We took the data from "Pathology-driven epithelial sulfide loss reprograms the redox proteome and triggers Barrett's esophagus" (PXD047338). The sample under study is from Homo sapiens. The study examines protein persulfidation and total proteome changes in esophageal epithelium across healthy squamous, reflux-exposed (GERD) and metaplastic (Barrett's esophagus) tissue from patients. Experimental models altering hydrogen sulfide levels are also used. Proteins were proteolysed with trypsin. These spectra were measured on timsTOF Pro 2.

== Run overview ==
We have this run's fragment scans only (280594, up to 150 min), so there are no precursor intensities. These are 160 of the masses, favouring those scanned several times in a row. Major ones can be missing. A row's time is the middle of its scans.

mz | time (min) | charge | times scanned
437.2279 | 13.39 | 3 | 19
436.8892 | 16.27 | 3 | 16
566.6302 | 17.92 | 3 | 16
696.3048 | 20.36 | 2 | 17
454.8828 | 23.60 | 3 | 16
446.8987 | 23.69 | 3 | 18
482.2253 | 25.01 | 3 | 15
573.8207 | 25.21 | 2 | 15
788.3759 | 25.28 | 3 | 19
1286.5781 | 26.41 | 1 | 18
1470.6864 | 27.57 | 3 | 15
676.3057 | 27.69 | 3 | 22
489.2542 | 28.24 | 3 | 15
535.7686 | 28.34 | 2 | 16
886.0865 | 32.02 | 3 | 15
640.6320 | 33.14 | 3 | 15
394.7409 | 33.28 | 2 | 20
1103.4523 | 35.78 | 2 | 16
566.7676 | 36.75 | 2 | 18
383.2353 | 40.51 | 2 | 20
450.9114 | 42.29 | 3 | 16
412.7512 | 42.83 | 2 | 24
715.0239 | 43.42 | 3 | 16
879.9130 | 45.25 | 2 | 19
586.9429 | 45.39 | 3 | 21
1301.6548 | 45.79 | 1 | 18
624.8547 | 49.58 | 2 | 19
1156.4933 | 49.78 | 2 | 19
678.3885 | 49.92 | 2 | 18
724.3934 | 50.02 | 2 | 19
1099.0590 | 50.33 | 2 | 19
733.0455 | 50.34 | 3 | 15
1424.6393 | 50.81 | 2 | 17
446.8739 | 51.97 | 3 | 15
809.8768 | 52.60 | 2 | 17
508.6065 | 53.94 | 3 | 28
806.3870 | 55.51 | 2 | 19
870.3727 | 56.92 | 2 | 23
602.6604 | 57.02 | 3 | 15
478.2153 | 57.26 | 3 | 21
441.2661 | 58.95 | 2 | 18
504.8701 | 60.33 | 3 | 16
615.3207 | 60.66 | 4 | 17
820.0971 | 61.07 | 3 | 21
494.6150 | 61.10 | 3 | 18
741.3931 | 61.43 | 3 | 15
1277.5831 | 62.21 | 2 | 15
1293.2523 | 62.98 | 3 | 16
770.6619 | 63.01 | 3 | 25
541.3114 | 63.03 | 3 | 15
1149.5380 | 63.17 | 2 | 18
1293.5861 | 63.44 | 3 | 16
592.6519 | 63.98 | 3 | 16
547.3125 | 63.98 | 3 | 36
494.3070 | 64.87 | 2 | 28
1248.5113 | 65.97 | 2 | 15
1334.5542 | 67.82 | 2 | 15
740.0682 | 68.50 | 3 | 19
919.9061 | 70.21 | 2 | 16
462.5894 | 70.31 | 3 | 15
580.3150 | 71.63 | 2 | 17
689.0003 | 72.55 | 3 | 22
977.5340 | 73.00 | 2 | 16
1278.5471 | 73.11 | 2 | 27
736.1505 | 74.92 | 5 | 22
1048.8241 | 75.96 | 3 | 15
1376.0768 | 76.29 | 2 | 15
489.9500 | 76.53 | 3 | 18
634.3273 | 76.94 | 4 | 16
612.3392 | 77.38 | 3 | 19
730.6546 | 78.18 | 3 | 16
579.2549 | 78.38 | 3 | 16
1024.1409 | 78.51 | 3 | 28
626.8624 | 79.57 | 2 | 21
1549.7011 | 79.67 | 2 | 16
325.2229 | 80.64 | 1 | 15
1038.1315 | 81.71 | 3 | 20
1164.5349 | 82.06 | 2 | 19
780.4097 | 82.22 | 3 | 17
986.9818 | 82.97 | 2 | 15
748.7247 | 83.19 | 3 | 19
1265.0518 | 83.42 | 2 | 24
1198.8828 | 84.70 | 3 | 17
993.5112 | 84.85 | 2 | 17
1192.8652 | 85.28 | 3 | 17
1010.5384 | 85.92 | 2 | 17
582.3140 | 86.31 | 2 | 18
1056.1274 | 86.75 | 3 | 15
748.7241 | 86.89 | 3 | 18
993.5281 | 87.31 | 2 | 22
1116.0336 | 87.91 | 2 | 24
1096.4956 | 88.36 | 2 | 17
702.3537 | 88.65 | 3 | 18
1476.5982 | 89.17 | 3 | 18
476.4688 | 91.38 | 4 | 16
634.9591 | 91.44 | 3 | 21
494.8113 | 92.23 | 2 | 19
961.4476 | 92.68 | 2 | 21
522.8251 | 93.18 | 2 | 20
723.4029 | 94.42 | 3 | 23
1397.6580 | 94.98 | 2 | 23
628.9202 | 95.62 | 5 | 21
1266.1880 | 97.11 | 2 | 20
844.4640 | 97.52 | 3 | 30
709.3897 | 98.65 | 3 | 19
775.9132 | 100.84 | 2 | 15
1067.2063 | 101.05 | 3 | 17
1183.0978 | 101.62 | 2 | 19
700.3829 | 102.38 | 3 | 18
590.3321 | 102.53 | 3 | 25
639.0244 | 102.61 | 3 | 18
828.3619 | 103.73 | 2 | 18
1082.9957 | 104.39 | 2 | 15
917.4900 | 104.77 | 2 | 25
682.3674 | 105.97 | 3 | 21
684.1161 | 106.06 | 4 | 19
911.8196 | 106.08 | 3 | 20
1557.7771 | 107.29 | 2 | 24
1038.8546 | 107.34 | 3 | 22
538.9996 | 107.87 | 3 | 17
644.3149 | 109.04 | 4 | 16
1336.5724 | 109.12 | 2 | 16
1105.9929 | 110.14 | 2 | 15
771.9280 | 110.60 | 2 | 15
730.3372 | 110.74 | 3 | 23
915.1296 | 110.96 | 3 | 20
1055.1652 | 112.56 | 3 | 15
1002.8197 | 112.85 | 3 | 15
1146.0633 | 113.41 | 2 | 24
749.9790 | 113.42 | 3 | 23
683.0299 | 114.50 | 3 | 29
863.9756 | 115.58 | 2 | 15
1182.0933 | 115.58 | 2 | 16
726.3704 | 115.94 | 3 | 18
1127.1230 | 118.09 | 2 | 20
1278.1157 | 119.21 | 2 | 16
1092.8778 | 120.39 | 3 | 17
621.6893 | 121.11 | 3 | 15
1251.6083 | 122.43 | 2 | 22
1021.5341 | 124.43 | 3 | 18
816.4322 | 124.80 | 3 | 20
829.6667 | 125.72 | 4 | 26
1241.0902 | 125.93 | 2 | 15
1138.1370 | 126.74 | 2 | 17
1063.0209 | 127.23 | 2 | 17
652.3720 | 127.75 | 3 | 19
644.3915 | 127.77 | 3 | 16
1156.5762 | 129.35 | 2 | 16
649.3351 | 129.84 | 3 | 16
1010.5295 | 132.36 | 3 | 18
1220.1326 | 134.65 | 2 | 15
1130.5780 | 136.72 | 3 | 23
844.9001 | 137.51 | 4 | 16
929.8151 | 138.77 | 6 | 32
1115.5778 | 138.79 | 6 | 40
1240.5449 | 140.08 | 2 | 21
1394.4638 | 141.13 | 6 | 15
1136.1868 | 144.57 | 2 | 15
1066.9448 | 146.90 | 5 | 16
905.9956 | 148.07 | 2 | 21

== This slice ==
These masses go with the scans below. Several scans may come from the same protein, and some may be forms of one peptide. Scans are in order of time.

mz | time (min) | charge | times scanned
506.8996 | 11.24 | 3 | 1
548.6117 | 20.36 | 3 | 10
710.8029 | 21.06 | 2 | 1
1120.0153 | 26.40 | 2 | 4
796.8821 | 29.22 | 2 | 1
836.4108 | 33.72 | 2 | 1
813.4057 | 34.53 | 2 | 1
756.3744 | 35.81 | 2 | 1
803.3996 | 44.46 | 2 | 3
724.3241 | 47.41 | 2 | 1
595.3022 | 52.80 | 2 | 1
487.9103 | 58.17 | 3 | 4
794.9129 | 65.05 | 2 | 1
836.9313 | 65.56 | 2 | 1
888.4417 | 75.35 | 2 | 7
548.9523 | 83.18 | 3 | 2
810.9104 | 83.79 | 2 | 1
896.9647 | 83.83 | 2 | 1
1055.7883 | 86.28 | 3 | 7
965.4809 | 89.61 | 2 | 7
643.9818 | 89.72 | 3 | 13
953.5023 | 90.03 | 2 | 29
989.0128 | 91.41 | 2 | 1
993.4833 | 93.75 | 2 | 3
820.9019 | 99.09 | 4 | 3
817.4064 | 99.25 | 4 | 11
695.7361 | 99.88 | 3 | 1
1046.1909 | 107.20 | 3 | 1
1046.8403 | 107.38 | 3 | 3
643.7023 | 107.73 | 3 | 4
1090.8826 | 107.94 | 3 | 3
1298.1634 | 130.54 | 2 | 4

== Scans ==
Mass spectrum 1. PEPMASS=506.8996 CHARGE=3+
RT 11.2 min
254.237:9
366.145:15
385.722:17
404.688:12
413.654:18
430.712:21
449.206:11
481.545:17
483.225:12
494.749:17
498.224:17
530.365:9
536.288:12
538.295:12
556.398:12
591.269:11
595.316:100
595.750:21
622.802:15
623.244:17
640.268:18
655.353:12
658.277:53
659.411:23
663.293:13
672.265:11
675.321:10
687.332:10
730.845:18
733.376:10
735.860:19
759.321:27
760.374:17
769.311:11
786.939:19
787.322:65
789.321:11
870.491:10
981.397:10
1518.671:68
Call: EERQDEHGYISR (good)
Protein: Heat shock protein beta-1 (HSPB1, P04792)
Matched peaks: 595.316 y5, 787.322 b6, 658.277 b5, 759.321 a6, 640.268 b5-H2O, 538.295 y4, 769.311 b6-H2O, 981.397 b8

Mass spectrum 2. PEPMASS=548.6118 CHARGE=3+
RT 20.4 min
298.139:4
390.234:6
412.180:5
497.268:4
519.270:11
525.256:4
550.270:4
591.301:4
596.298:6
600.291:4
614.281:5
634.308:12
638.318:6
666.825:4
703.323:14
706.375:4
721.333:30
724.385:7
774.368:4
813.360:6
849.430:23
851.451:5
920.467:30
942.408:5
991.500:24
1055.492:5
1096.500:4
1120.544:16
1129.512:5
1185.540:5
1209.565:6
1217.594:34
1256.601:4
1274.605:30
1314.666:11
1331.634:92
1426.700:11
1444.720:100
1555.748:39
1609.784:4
Call: AQLGGPEAAKSDETAAK (firm)
Protein: Heat shock protein beta-1 (HSPB1, P04792)
Matched peaks: 1444.720 y15, 1331.634 y14, 1555.748 y16-NH3, 1217.594 y12, 721.333 y7, 1274.605 y13, 920.467 y9, 991.500 y10, 849.430 y8, 1120.544 y11, 703.323 y7-H2O, 634.308 y6, 519.270 y5, 390.234 y4, 1256.601 y13-H2O, 600.291 y12-H2O^2, 298.139 internal-PEA, 497.268 internal-PEAAK

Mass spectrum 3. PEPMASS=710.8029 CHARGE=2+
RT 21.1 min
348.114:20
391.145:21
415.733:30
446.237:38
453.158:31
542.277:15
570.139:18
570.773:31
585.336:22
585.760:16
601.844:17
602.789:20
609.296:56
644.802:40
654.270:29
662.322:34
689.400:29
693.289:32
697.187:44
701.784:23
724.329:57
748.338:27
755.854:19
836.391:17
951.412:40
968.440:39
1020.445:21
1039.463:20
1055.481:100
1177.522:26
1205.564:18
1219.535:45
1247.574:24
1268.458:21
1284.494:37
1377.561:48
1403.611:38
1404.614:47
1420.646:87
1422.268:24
Call: DSYSSR[Deamidated]DYPSSR (tentative)
Protein: RNA-binding motif protein, X chromosome (RBMX, P38159) (or a close relative), if the peptide is right
Matched peaks: 1055.481 y9, 724.329 y6, 609.296 y5, 951.412 y8-NH3, 968.440 y8, 446.237 y4, 453.158 b4, 701.784 precursor-H2O^2, 348.114 b3-H2O

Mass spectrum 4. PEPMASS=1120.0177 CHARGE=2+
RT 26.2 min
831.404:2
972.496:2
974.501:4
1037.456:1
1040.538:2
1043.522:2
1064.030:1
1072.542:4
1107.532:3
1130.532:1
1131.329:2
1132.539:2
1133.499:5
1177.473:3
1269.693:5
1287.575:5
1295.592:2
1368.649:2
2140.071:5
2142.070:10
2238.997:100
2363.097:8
Call: unknown

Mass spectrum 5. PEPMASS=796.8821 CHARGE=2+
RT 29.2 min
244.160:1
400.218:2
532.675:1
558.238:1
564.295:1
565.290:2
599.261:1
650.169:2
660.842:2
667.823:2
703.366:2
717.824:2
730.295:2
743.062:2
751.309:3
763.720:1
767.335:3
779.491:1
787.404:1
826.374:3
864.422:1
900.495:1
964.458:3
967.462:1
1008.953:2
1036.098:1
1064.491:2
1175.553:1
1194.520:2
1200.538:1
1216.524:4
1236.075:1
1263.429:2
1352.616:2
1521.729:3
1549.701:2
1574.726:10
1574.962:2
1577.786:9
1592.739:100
Call: ASLQETHFDSTQTK (good)
Protein: UBX domain-containing protein 7 (UBXN7, O94888)
Matched peaks: 1521.729 y13, 1064.491 y9, 400.218 b4, 1175.553 y10-H2O, 1200.538 b11-NH3, 564.295 y5

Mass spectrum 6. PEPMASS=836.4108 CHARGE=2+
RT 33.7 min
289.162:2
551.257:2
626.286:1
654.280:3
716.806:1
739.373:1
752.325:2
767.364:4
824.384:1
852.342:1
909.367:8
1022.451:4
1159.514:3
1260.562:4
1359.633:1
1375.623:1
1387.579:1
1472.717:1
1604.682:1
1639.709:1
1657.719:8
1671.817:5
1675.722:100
Call: AQLGGPEAAKSDETAAK[Formyl] (speculative) or AQLGGPEAAK[Formyl]SDETAAK (speculative)
Protein: Heat shock protein beta-1 (HSPB1, P04792), if the peptide is right
Matched peaks for the first candidate: 1671.817 precursor, 1472.717 y15, 1359.633 y14

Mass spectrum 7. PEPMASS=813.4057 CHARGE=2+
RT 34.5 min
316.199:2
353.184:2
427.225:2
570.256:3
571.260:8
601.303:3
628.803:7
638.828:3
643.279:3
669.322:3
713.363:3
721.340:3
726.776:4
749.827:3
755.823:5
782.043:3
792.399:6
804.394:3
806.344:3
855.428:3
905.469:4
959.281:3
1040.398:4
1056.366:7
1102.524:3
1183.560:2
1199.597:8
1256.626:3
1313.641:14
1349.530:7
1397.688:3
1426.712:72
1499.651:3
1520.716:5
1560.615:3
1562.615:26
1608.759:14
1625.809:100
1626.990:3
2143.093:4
Call: AQLGGPE[Dehydrated]AAKSDETAAK (speculative)
Protein: Heat shock protein beta-1 (HSPB1, P04792), if the peptide is right
Matched peaks: 1625.809 precursor, 1426.712 y15, 1313.641 y14, 1199.597 y12, 628.803 y13^2, 905.469 b10, 1102.524 y11, 1256.626 y13, 721.340 y7, 669.322 b14^2, 804.394 precursor-H2O^2, 353.184 b4-NH3, 427.225 b5

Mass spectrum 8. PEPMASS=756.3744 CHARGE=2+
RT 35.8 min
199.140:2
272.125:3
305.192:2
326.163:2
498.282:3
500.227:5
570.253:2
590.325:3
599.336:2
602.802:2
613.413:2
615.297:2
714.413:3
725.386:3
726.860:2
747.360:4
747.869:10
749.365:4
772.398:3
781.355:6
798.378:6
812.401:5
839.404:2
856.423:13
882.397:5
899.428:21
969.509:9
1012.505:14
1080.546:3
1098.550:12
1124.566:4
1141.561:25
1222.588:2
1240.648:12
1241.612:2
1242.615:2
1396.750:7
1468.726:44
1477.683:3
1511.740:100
Call: DGVVEITGK[Carbamyl]HEER (good)
Protein: Heat shock protein beta-1 (HSPB1, P04792)
Matched peaks: 1511.740 precursor, 1141.561 y9, 899.428 y7, 1012.505 y8, 1240.648 y10, 747.869 precursor-NH3^2, 798.378 y6, 781.355 y6-NH3, 500.227 b5, 882.397 y7-NH3, 747.360 precursor-H2O^2, 272.125 b3, 570.253 y4, 1222.588 y10-H2O

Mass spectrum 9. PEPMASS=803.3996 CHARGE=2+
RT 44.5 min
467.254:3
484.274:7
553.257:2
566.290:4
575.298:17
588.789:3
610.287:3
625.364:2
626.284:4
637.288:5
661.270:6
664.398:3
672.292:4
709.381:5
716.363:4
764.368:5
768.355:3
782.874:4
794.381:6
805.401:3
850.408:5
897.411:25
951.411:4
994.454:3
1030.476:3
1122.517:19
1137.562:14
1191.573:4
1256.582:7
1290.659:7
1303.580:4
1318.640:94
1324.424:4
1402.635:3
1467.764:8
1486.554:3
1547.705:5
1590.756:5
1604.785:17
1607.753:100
Call: GGKPEPP[Oxidation]AM[Oxidation]PQPVPTA (speculative)
Protein: Small ribosomal subunit protein uS3 (RPS3, P23396), if the peptide is right
Matched peaks: 1318.640 b13, 897.411 b9, 1122.517 b11, 1137.562 y11, 484.274 y5, 794.381 precursor-H2O^2, 709.381 y7, 566.290 b6, 610.287 b12^2, 994.454 b10, 553.257 b11-NH3^2

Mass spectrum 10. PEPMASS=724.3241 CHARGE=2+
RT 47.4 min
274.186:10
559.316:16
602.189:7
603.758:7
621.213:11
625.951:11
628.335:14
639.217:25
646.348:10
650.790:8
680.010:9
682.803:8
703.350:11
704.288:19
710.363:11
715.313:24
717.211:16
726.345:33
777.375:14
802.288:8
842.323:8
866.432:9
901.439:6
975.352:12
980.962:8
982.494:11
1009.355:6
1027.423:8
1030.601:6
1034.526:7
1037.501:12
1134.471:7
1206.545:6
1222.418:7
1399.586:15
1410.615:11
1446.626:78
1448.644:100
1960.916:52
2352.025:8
Call: ELAEDGYSGVEVR and an aluminium ion in place of three protons (+23.958 Da), position not fixed by the fragments (good)
Protein: Small ribosomal subunit protein uS3 (RPS3, P23396)
Matched peaks: 639.217 b6, 715.313 precursor-H2O^2, 559.316 y5, 628.335 y6-H2O, 646.348 y6, 274.186 y2, 866.432 y8, 650.790 y12-H2O^2

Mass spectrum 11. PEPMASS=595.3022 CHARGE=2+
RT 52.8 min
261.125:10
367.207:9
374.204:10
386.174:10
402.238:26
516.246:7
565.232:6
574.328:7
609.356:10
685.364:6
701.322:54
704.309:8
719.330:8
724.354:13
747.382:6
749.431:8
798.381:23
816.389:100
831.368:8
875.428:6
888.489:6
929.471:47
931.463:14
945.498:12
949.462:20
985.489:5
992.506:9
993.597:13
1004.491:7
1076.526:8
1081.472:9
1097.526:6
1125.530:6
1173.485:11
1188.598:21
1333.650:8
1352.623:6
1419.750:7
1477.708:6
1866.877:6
Call: IM[Oxidation]LPW[Oxidation]DPTGK (tentative)
Protein: Small ribosomal subunit protein uS3 (RPS3, P23396), if the peptide is right
Matched peaks: 816.389 y7, 701.322 y6-H2O, 929.471 y8, 402.238 y4, 798.381 y7-H2O, 374.204 b3, 261.125 b2, 719.330 y6, 1076.526 y9

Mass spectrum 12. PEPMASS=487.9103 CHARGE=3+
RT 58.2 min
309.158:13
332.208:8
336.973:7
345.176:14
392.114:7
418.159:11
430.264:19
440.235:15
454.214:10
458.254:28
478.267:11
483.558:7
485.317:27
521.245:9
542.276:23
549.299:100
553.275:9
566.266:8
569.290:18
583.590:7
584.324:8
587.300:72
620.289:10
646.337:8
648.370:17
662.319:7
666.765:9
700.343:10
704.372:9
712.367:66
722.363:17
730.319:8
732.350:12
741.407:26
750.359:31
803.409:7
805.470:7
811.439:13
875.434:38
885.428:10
Call: KSEIEYYAM[Oxidation]LAK (firm)
Protein: Large ribosomal subunit protein eL30 (RPL30, P62888)
Matched peaks: 549.299 y5, 587.300 b5, 712.367 y6, 875.434 y7, 750.359 b6, 458.254 b4, 430.264 a4, 569.290 b5-H2O, 648.370 y6-CH4SO, 345.176 b3, 732.350 b6-H2O, 478.267 y4, 566.266 b9^2

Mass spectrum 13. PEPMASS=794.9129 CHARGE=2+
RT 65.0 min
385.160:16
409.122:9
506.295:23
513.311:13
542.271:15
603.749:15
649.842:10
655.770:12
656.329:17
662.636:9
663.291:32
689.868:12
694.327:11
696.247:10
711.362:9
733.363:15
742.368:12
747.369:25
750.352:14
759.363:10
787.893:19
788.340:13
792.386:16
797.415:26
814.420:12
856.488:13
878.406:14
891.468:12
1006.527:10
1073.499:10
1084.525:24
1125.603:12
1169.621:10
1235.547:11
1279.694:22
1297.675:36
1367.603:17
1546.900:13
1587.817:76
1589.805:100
Call: KYTLPPGVDPTQVSS (tentative)
Protein: Heat shock protein beta-1 (HSPB1, P04792), if the peptide is right
Matched peaks: 1297.675 b12, 506.295 b4, 856.488 b8, 689.868 b13-H2O^2, 1169.621 b11

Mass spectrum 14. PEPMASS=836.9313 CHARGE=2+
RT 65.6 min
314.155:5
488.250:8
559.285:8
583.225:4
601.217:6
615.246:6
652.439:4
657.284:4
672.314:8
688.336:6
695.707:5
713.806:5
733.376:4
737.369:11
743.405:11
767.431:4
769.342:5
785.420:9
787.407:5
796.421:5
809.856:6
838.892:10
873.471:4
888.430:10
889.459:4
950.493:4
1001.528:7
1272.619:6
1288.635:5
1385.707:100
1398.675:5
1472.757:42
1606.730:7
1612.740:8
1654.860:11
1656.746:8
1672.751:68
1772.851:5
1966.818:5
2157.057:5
Call: SLSPEGTLTVEAPM[Oxidation]PK (good)
Protein: Heat shock protein beta-1 (HSPB1, P04792)
Matched peaks: 1385.707 y13, 1472.757 y14, 888.430 y8, 488.250 y4, 672.314 b7, 559.285 y5, 1001.528 y9, 688.336 y6, 1288.635 y12, 787.407 y7

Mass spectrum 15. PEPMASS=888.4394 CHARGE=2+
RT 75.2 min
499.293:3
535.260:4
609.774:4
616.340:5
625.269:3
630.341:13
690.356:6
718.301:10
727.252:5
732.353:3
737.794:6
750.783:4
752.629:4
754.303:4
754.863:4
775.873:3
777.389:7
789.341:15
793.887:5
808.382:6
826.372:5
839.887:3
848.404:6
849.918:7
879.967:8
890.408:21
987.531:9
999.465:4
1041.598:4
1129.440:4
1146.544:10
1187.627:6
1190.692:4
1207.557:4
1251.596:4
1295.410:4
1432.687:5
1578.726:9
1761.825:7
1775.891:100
Call: LAQM[Oxidation]EEAPLFPGESIK (good)
Protein: Phosphatidylinositol-3-phosphate phosphatase MTMR1 (MTMR1, Q13613)
Matched peaks: 789.341 b7, 630.341 y6, 1146.544 b10, 718.301 b6, 987.531 y9, 1187.627 y11, 999.465 b9, 732.353 y13^2

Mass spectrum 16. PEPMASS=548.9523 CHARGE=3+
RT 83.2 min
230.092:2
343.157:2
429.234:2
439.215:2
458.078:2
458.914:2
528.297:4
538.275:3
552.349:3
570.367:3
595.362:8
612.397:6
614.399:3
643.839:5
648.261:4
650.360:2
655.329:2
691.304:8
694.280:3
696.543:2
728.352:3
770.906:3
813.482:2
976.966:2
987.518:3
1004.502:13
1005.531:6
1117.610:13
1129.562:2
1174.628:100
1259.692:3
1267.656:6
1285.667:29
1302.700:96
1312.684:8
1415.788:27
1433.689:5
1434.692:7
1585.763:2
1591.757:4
Call: no confident match

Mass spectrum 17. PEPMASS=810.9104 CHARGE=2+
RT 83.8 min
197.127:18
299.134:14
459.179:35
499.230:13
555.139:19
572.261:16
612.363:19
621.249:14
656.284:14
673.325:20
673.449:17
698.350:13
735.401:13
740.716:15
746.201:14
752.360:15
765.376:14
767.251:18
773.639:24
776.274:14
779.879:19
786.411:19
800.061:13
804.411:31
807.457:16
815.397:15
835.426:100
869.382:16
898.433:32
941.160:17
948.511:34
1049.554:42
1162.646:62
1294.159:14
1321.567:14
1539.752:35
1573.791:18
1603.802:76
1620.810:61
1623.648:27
Call: QSNEITIPVTFESR (fair)
Protein: Heat shock protein beta-1 (HSPB1, P04792), if the peptide is right
Matched peaks: 835.426 y7, 1162.646 y10, 1620.810 precursor, 1049.554 y9, 459.179 b4, 948.511 y8, 673.325 b6, 786.411 b7, 572.261 b5, 656.284 b6-NH3

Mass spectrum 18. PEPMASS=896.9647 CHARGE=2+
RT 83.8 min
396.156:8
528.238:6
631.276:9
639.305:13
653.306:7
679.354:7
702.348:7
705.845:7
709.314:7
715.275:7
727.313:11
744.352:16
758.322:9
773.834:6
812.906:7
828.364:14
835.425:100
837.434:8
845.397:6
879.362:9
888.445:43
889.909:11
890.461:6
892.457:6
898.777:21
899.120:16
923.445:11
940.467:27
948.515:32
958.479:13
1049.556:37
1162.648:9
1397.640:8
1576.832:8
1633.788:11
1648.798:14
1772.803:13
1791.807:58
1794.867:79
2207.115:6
Call: ATQSNEITIPVTFESR (good)
Protein: Heat shock protein beta-1 (HSPB1, P04792)
Matched peaks: 835.425 y7, 888.445 precursor-NH3^2, 1049.556 y9, 948.515 y8, 940.467 b9-H2O, 744.352 b7, 828.364 b8-NH3, 639.305 y5, 958.479 b9, 727.313 b7-NH3, 1162.648 y10, 631.276 b6, 845.397 b8

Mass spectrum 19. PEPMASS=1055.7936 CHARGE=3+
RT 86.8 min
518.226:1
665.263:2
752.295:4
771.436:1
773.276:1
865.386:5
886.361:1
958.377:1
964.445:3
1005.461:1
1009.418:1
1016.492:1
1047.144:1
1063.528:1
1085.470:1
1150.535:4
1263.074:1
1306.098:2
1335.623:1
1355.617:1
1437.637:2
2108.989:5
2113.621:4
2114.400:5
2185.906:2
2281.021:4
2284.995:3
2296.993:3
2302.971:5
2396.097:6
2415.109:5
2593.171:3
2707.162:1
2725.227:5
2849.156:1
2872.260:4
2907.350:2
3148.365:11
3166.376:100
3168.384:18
Call: no reliable match

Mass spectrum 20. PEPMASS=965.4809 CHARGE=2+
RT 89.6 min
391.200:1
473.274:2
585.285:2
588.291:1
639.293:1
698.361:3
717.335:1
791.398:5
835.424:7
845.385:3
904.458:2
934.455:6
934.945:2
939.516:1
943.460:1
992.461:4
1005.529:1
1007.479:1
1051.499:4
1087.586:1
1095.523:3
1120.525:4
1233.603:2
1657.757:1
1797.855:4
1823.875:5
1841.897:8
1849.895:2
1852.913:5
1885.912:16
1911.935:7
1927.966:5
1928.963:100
Call: unassigned

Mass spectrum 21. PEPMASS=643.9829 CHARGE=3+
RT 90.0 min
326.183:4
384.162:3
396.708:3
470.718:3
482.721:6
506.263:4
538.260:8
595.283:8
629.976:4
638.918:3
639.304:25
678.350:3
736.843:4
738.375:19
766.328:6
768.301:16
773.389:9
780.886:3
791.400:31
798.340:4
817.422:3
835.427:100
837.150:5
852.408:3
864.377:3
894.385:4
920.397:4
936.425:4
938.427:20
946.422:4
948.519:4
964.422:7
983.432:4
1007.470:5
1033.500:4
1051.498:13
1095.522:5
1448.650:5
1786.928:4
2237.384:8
Call: LATQSNEITIPVTFESR + an aluminium ion in place of three protons (+23.958 Da) (site open) (tentative)
Protein: Heat shock protein beta-1 (HSPB1, P04792), if the peptide is right
Matched peaks: 835.427 y7, 639.304 y5, 738.375 y6, 768.301 b7, 538.260 y4, 964.422 b9-H2O, 1095.522 b10, 948.519 y8, 817.422 y7-H2O

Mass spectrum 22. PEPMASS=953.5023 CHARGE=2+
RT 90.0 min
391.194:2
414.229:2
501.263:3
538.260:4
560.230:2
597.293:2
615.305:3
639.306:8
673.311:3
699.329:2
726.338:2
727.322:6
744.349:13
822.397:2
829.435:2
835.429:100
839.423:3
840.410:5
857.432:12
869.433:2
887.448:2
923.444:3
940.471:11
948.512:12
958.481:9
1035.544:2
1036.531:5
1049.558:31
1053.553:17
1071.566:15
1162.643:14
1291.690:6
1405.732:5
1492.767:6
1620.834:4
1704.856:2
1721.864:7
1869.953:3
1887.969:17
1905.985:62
Compared with scan 18, this peptide measures about 113.08 Da heavier. The peaks in common include scan 18's y5, y7, y8, y9 and y10. Shifted by that mass: scan 18's b6 to 744.349 (b7 here), b7 to 857.432 (b8 here), b8 to 958.481 (b9 here), b9 to 1071.566 (b10 here).
Call: LATQSNEITIPVTFESR (firm)
Protein: Heat shock protein beta-1 (HSPB1, P04792)
Matched peaks: 835.429 y7, 1905.985 precursor, 1049.558 y9, 1053.553 b10-H2O, 1071.566 b10, 1162.643 y10, 744.349 b7, 857.432 b8, 948.512 y8, 940.471 b9-H2O, 958.481 b9, 639.306 y5, 1721.864 y15, 1291.690 y11, 727.322 b7-NH3, 1492.767 y13, 840.410 b8-NH3, 1405.732 y12, 538.260 y4, 1620.834 y14, 615.305 b6, 501.263 b5, 839.423 b8-H2O, 1704.856 y15-NH3, 829.435 a8, 726.338 b7-H2O, 597.293 b6-H2O, 391.194 y3, 414.229 b4

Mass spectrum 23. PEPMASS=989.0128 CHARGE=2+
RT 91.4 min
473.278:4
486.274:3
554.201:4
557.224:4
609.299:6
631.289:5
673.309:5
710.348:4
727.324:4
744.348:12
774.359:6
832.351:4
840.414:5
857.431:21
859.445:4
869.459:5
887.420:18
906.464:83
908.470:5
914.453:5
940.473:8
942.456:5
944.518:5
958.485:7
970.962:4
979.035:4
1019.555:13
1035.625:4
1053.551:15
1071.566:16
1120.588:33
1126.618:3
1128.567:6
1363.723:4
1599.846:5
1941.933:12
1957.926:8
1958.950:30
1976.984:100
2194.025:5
Against scan 22, this peptide measures about 71.02 Da heavier. Shared peaks include scan 22's b7, b8, b9 and b10. Shifted by that mass: that scan's y7 to 906.464 (y8 here), y8 to 1019.555 (y9 here), y9 to 1120.588 (y10 here).
Call: LATQSNEITIPVTFESRA (good)
Protein: Heat shock protein beta-1 (HSPB1, P04792)
Matched peaks: 906.464 y8, 1120.588 y10, 857.431 b8, 1071.566 b10, 1053.551 b10-H2O, 1019.555 y9, 744.348 b7, 940.473 b9-H2O, 958.485 b9, 609.299 y5, 840.414 b8-NH3, 727.324 b7-NH3, 710.348 y6

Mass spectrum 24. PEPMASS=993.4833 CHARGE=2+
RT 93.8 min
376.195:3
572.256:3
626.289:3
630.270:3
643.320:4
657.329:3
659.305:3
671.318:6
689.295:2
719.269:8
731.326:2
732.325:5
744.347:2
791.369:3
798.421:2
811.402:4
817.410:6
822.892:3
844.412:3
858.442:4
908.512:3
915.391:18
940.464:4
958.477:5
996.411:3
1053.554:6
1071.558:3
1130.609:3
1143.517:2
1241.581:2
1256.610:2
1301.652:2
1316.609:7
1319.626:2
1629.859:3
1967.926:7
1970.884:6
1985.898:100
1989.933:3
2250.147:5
Compared with scan 22, this peptide measures about 79.96 Da heavier. The peaks in common include scan 22's b7, b9 and b10. Moved by the same mass: that scan's y5 to 719.269, y7 to 915.391.
Call: LATQSNEITIPVTFES[Phospho]R (tentative) or LATQSNEITIPVT[Phospho]FESR (speculative)
Protein: Heat shock protein beta-1 (HSPB1, P04792), if the peptide is right
Matched peaks for the first candidate: 915.391 y7, 719.269 y5, 1053.554 b10-H2O, 817.410 y7-H3PO4, 958.477 b9, 940.464 b9-H2O, 1071.558 b10, 744.347 b7

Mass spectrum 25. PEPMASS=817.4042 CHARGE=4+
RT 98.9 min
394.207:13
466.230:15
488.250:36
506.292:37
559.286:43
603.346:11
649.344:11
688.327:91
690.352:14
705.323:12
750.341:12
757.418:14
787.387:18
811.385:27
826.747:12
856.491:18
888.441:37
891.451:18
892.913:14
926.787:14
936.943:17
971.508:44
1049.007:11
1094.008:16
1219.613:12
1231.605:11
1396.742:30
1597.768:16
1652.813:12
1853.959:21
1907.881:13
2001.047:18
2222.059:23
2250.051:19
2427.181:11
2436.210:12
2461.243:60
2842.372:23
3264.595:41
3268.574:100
Call: KYTLPPGVDPTQVSSSLSPEGTLTVEAPM[Oxidation]PK with an aluminium ion in place of three protons (+23.958 Da); the site is not settled (speculative)
Protein: Heat shock protein beta-1 (HSPB1, P04792), if the peptide is right
Matched peaks: 688.327 y6, 971.508 b9, 559.286 y5, 888.441 y8, 506.292 b4, 488.250 y4, 1396.742 b13, 787.387 y7, 856.491 b8, 690.352 b13-NH3^2, 757.418 b7, 394.207 y7^2, 705.323 y13^2, 649.344 b12^2, 603.346 b5, 1231.605 b24-H2O^2

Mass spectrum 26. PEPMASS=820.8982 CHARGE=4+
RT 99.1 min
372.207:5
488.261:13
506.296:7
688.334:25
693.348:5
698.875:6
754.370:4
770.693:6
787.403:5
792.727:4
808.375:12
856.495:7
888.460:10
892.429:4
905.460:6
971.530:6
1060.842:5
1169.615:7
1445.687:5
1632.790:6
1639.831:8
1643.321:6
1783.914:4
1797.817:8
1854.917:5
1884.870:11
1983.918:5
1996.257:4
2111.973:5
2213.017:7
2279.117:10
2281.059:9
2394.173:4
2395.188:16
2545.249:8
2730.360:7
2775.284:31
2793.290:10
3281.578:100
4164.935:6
Call: KYTLPPGVDPTQVSSSLSPEGTLTVEAPM[Oxidation]PK, carrying a calcium ion in place of two protons (+37.947 Da) at an undetermined site (speculative)
Protein: Heat shock protein beta-1 (HSPB1, P04792), if the peptide is right
Matched peaks: 2775.284 y27, 688.334 y6, 488.261 y4, 1884.870 y18, 888.460 y8, 1639.831 b16-H2O, 1797.817 y17, 2213.017 y21, 506.296 b4, 856.495 b8, 1169.615 b11, 698.875 b13^2, 971.530 b9, 2111.973 y20, 1983.918 y19, 1445.687 b28^2, 787.403 y7

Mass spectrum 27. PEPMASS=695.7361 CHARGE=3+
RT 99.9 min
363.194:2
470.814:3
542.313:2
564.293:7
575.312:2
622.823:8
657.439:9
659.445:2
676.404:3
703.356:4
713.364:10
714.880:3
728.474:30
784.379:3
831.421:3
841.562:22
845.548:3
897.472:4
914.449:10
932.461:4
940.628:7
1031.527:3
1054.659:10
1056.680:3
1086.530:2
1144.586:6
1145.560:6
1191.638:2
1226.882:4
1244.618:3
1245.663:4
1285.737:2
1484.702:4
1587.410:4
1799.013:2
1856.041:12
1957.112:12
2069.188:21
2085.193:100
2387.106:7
Call: KTGLSSEQTVNVLAQILKR (firm)
Protein: General transcription factor IIF subunit 1 (GTF2F1, P35269)
Matched peaks: 2085.193 precursor, 728.474 y6, 841.562 y7, 1957.112 y18, 1856.041 y17, 1054.659 y9, 914.449 b9-H2O, 657.439 y5, 622.823 b12^2, 940.628 y8, 564.293 b11-H2O^2, 1145.560 b11, 932.461 b9, 703.356 b7, 1031.527 b10, 831.421 b8, 714.880 b14^2, 1244.618 b12, 470.814 y8^2, 1799.013 y16

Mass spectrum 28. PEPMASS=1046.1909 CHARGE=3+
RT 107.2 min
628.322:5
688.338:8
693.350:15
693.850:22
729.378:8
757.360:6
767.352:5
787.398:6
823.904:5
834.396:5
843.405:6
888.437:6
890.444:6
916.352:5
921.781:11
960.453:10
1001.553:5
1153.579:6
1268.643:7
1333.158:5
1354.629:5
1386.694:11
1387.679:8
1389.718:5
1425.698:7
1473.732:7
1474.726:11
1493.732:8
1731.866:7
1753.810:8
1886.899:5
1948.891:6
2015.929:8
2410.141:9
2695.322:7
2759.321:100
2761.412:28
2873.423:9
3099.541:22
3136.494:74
Call: YTLPPGVDPTQVSSSLSPEGTLTVEAPM[Oxidation]PK with a sodium ion in place of a proton (+21.982 Da); the site is not settled (speculative)
Protein: Heat shock protein beta-1 (HSPB1, P04792), if the peptide is right
Matched peaks: 2759.321 y27, 688.338 y6, 1268.643 b12, 1425.698 b14-NH3, 2695.322 y27-CH4SO, 843.405 b8, 787.398 y7, 888.437 y8, 1001.553 y9

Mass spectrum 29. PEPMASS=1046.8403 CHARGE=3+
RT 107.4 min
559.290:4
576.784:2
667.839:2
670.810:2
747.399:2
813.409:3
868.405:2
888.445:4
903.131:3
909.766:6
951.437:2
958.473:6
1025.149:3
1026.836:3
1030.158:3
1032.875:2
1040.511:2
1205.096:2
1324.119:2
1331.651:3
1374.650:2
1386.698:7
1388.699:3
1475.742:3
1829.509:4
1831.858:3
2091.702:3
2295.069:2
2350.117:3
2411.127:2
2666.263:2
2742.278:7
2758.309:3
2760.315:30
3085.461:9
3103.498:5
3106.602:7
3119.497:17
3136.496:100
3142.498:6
Call: YTLPPGVDPTQVSSSLSPEGTLTVEAPM[Oxidation]PK + an aluminium ion in place of three protons (+23.958 Da) (site open) (speculative)
Protein: Heat shock protein beta-1 (HSPB1, P04792), if the peptide is right
Matched peaks: 559.290 y5, 888.445 y8, 1324.119 y26-NH3^2, 2411.127 y23

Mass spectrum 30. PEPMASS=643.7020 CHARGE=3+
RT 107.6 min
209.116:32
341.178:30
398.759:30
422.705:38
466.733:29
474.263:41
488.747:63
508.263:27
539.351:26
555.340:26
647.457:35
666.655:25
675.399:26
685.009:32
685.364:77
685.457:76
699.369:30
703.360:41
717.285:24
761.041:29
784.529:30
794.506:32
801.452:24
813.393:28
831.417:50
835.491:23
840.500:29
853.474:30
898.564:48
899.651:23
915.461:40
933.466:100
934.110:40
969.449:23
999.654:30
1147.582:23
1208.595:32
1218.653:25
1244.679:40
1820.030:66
Compared with scan 27, the neutral mass is about 156.10 Da lighter. The peaks in common include scan 27's b7 and b8. Moved by the same mass: that scan's y7 to 685.457 (y6 here), y8 to 784.529 (y7 here), y9 to 898.564 (y8 here).
Call: KTGLSSEQTVNVLAQILK (good)
Protein: General transcription factor IIF subunit 1 (GTF2F1, P35269)
Matched peaks: 685.457 y6, 831.417 b8, 898.564 y8, 703.360 b7, 784.529 y7, 466.733 b9^2, 555.340 y5-NH3

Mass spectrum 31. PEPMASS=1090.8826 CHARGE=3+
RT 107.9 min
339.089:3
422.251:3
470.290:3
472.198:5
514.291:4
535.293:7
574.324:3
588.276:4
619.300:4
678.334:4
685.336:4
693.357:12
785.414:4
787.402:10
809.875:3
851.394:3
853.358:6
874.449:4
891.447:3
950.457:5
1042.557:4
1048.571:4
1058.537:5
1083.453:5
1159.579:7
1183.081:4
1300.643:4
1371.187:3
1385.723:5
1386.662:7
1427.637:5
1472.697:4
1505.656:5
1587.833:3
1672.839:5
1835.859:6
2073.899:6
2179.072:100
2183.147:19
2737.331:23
Call: unknown

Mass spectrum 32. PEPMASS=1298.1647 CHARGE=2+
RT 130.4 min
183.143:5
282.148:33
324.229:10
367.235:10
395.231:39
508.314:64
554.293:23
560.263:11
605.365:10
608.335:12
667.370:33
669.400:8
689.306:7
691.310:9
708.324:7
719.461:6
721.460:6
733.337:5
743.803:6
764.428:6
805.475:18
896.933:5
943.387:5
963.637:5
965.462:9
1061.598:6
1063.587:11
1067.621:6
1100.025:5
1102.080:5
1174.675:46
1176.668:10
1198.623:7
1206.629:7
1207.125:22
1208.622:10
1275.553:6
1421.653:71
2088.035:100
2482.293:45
Call: [Acetyl]-AAPLIPLSQQIPTGNSLYESYYK (firm)
Protein: Epidermal growth factor receptor substrate 15-like 1 (EPS15L1, Q9UBC2)
Matched peaks: 2088.035 y18, 1421.653 y12, 508.314 b5, 1174.675 b11, 2482.293 y22, 395.231 b4, 282.148 b3, 554.293 internal-PLSQQ, 805.475 b8, 560.263 y4, 367.235 a4, 324.229 internal-PLI, 605.365 b6, 965.462 y7, 689.306 y5, 1061.598 b10

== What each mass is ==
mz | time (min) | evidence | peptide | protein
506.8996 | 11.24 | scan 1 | EERQDEHGYISR | HSPB1
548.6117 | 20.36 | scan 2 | AQLGGPEAAKSDETAAK | HSPB1
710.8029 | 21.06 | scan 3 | DSYSSR[Deamidated]DYPSSR (only a guess) | RBMX (or a close relative), if the peptide is right
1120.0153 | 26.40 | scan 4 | unlabelled | -
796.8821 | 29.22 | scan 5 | ASLQETHFDSTQTK | UBXN7
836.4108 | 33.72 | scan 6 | AQLGGPEAAKSDETAAK[Formyl] (only a guess) | HSPB1, if the peptide is right
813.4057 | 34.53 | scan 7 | AQLGGPE[Dehydrated]AAKSDETAAK (only a guess) | HSPB1, if the peptide is right
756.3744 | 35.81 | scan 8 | DGVVEITGK[Carbamyl]HEER | HSPB1
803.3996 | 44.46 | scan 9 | GGKPEPP[Oxidation]AM[Oxidation]PQPVPTA (only a guess) | RPS3, if the peptide is right
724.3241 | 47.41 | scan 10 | ELAEDGYSGVEVR with an aluminium ion in place of three protons (+23.958 Da) (unlocalised) | RPS3
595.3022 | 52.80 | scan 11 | IM[Oxidation]LPW[Oxidation]DPTGK (uncertain) | RPS3, if the peptide is right
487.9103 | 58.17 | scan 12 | KSEIEYYAM[Oxidation]LAK | RPL30
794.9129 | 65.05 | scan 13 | KYTLPPGVDPTQVSS (uncertain) | HSPB1, if the peptide is right
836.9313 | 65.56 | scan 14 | SLSPEGTLTVEAPM[Oxidation]PK | HSPB1
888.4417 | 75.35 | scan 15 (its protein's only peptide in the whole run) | LAQM[Oxidation]EEAPLFPGESIK | MTMR1 (rests on one peptide)
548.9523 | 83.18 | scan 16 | unlabelled | -
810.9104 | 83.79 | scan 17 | QSNEITIPVTFESR (uncertain) | HSPB1, if the peptide is right
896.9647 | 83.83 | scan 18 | ATQSNEITIPVTFESR | HSPB1
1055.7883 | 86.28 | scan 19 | unlabelled | -
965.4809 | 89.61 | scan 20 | unlabelled | -
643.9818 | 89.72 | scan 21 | LATQSNEITIPVTFESR with an aluminium ion in place of three protons (+23.958 Da) (unlocalised) (only a guess) | HSPB1, if the peptide is right
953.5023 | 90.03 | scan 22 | LATQSNEITIPVTFESR | HSPB1
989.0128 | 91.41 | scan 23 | LATQSNEITIPVTFESRA | HSPB1
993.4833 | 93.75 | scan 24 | LATQSNEITIPVTFES[Phospho]R (uncertain) | HSPB1, if the peptide is right
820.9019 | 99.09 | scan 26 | KYTLPPGVDPTQVSSSLSPEGTLTVEAPM[Oxidation]PK with a calcium ion in place of two protons (+37.947 Da) (unlocalised) (only a guess) | HSPB1, if the peptide is right
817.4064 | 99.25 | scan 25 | KYTLPPGVDPTQVSSSLSPEGTLTVEAPM[Oxidation]PK and an aluminium ion in place of three protons (+23.958 Da), position not fixed by the fragments (only a guess) | HSPB1, if the peptide is right
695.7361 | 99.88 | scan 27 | KTGLSSEQTVNVLAQILKR | GTF2F1
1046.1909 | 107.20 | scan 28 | YTLPPGVDPTQVSSSLSPEGTLTVEAPM[Oxidation]PK + a sodium ion in place of a proton (+21.982 Da) (site open) (only a guess) | HSPB1, if the peptide is right
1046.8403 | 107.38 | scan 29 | YTLPPGVDPTQVSSSLSPEGTLTVEAPM[Oxidation]PK + an aluminium ion in place of three protons (+23.958 Da) (site open) (only a guess) | HSPB1, if the peptide is right
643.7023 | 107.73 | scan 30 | KTGLSSEQTVNVLAQILK | GTF2F1
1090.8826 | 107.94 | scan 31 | unlabelled | -
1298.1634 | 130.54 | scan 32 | [Acetyl]-AAPLIPLSQQIPTGNSLYESYYK | EPS15L1

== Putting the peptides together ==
- Scans 1, 2, 8, 14, 18, 22 and 23: 7 peptides of Heat shock protein beta-1 (HSPB1, P04792). These scans cover residues 115-136 and 156-205 of its 205 residues. Scans 6, 7, 13, 17, 21, 24, 25, 26, 28 and 29 may belong here too.
- Scans 27 and 30: 2 peptides of General transcription factor IIF subunit 1 (GTF2F1, P35269). These scans cover residues 481-499 of its 517 residues.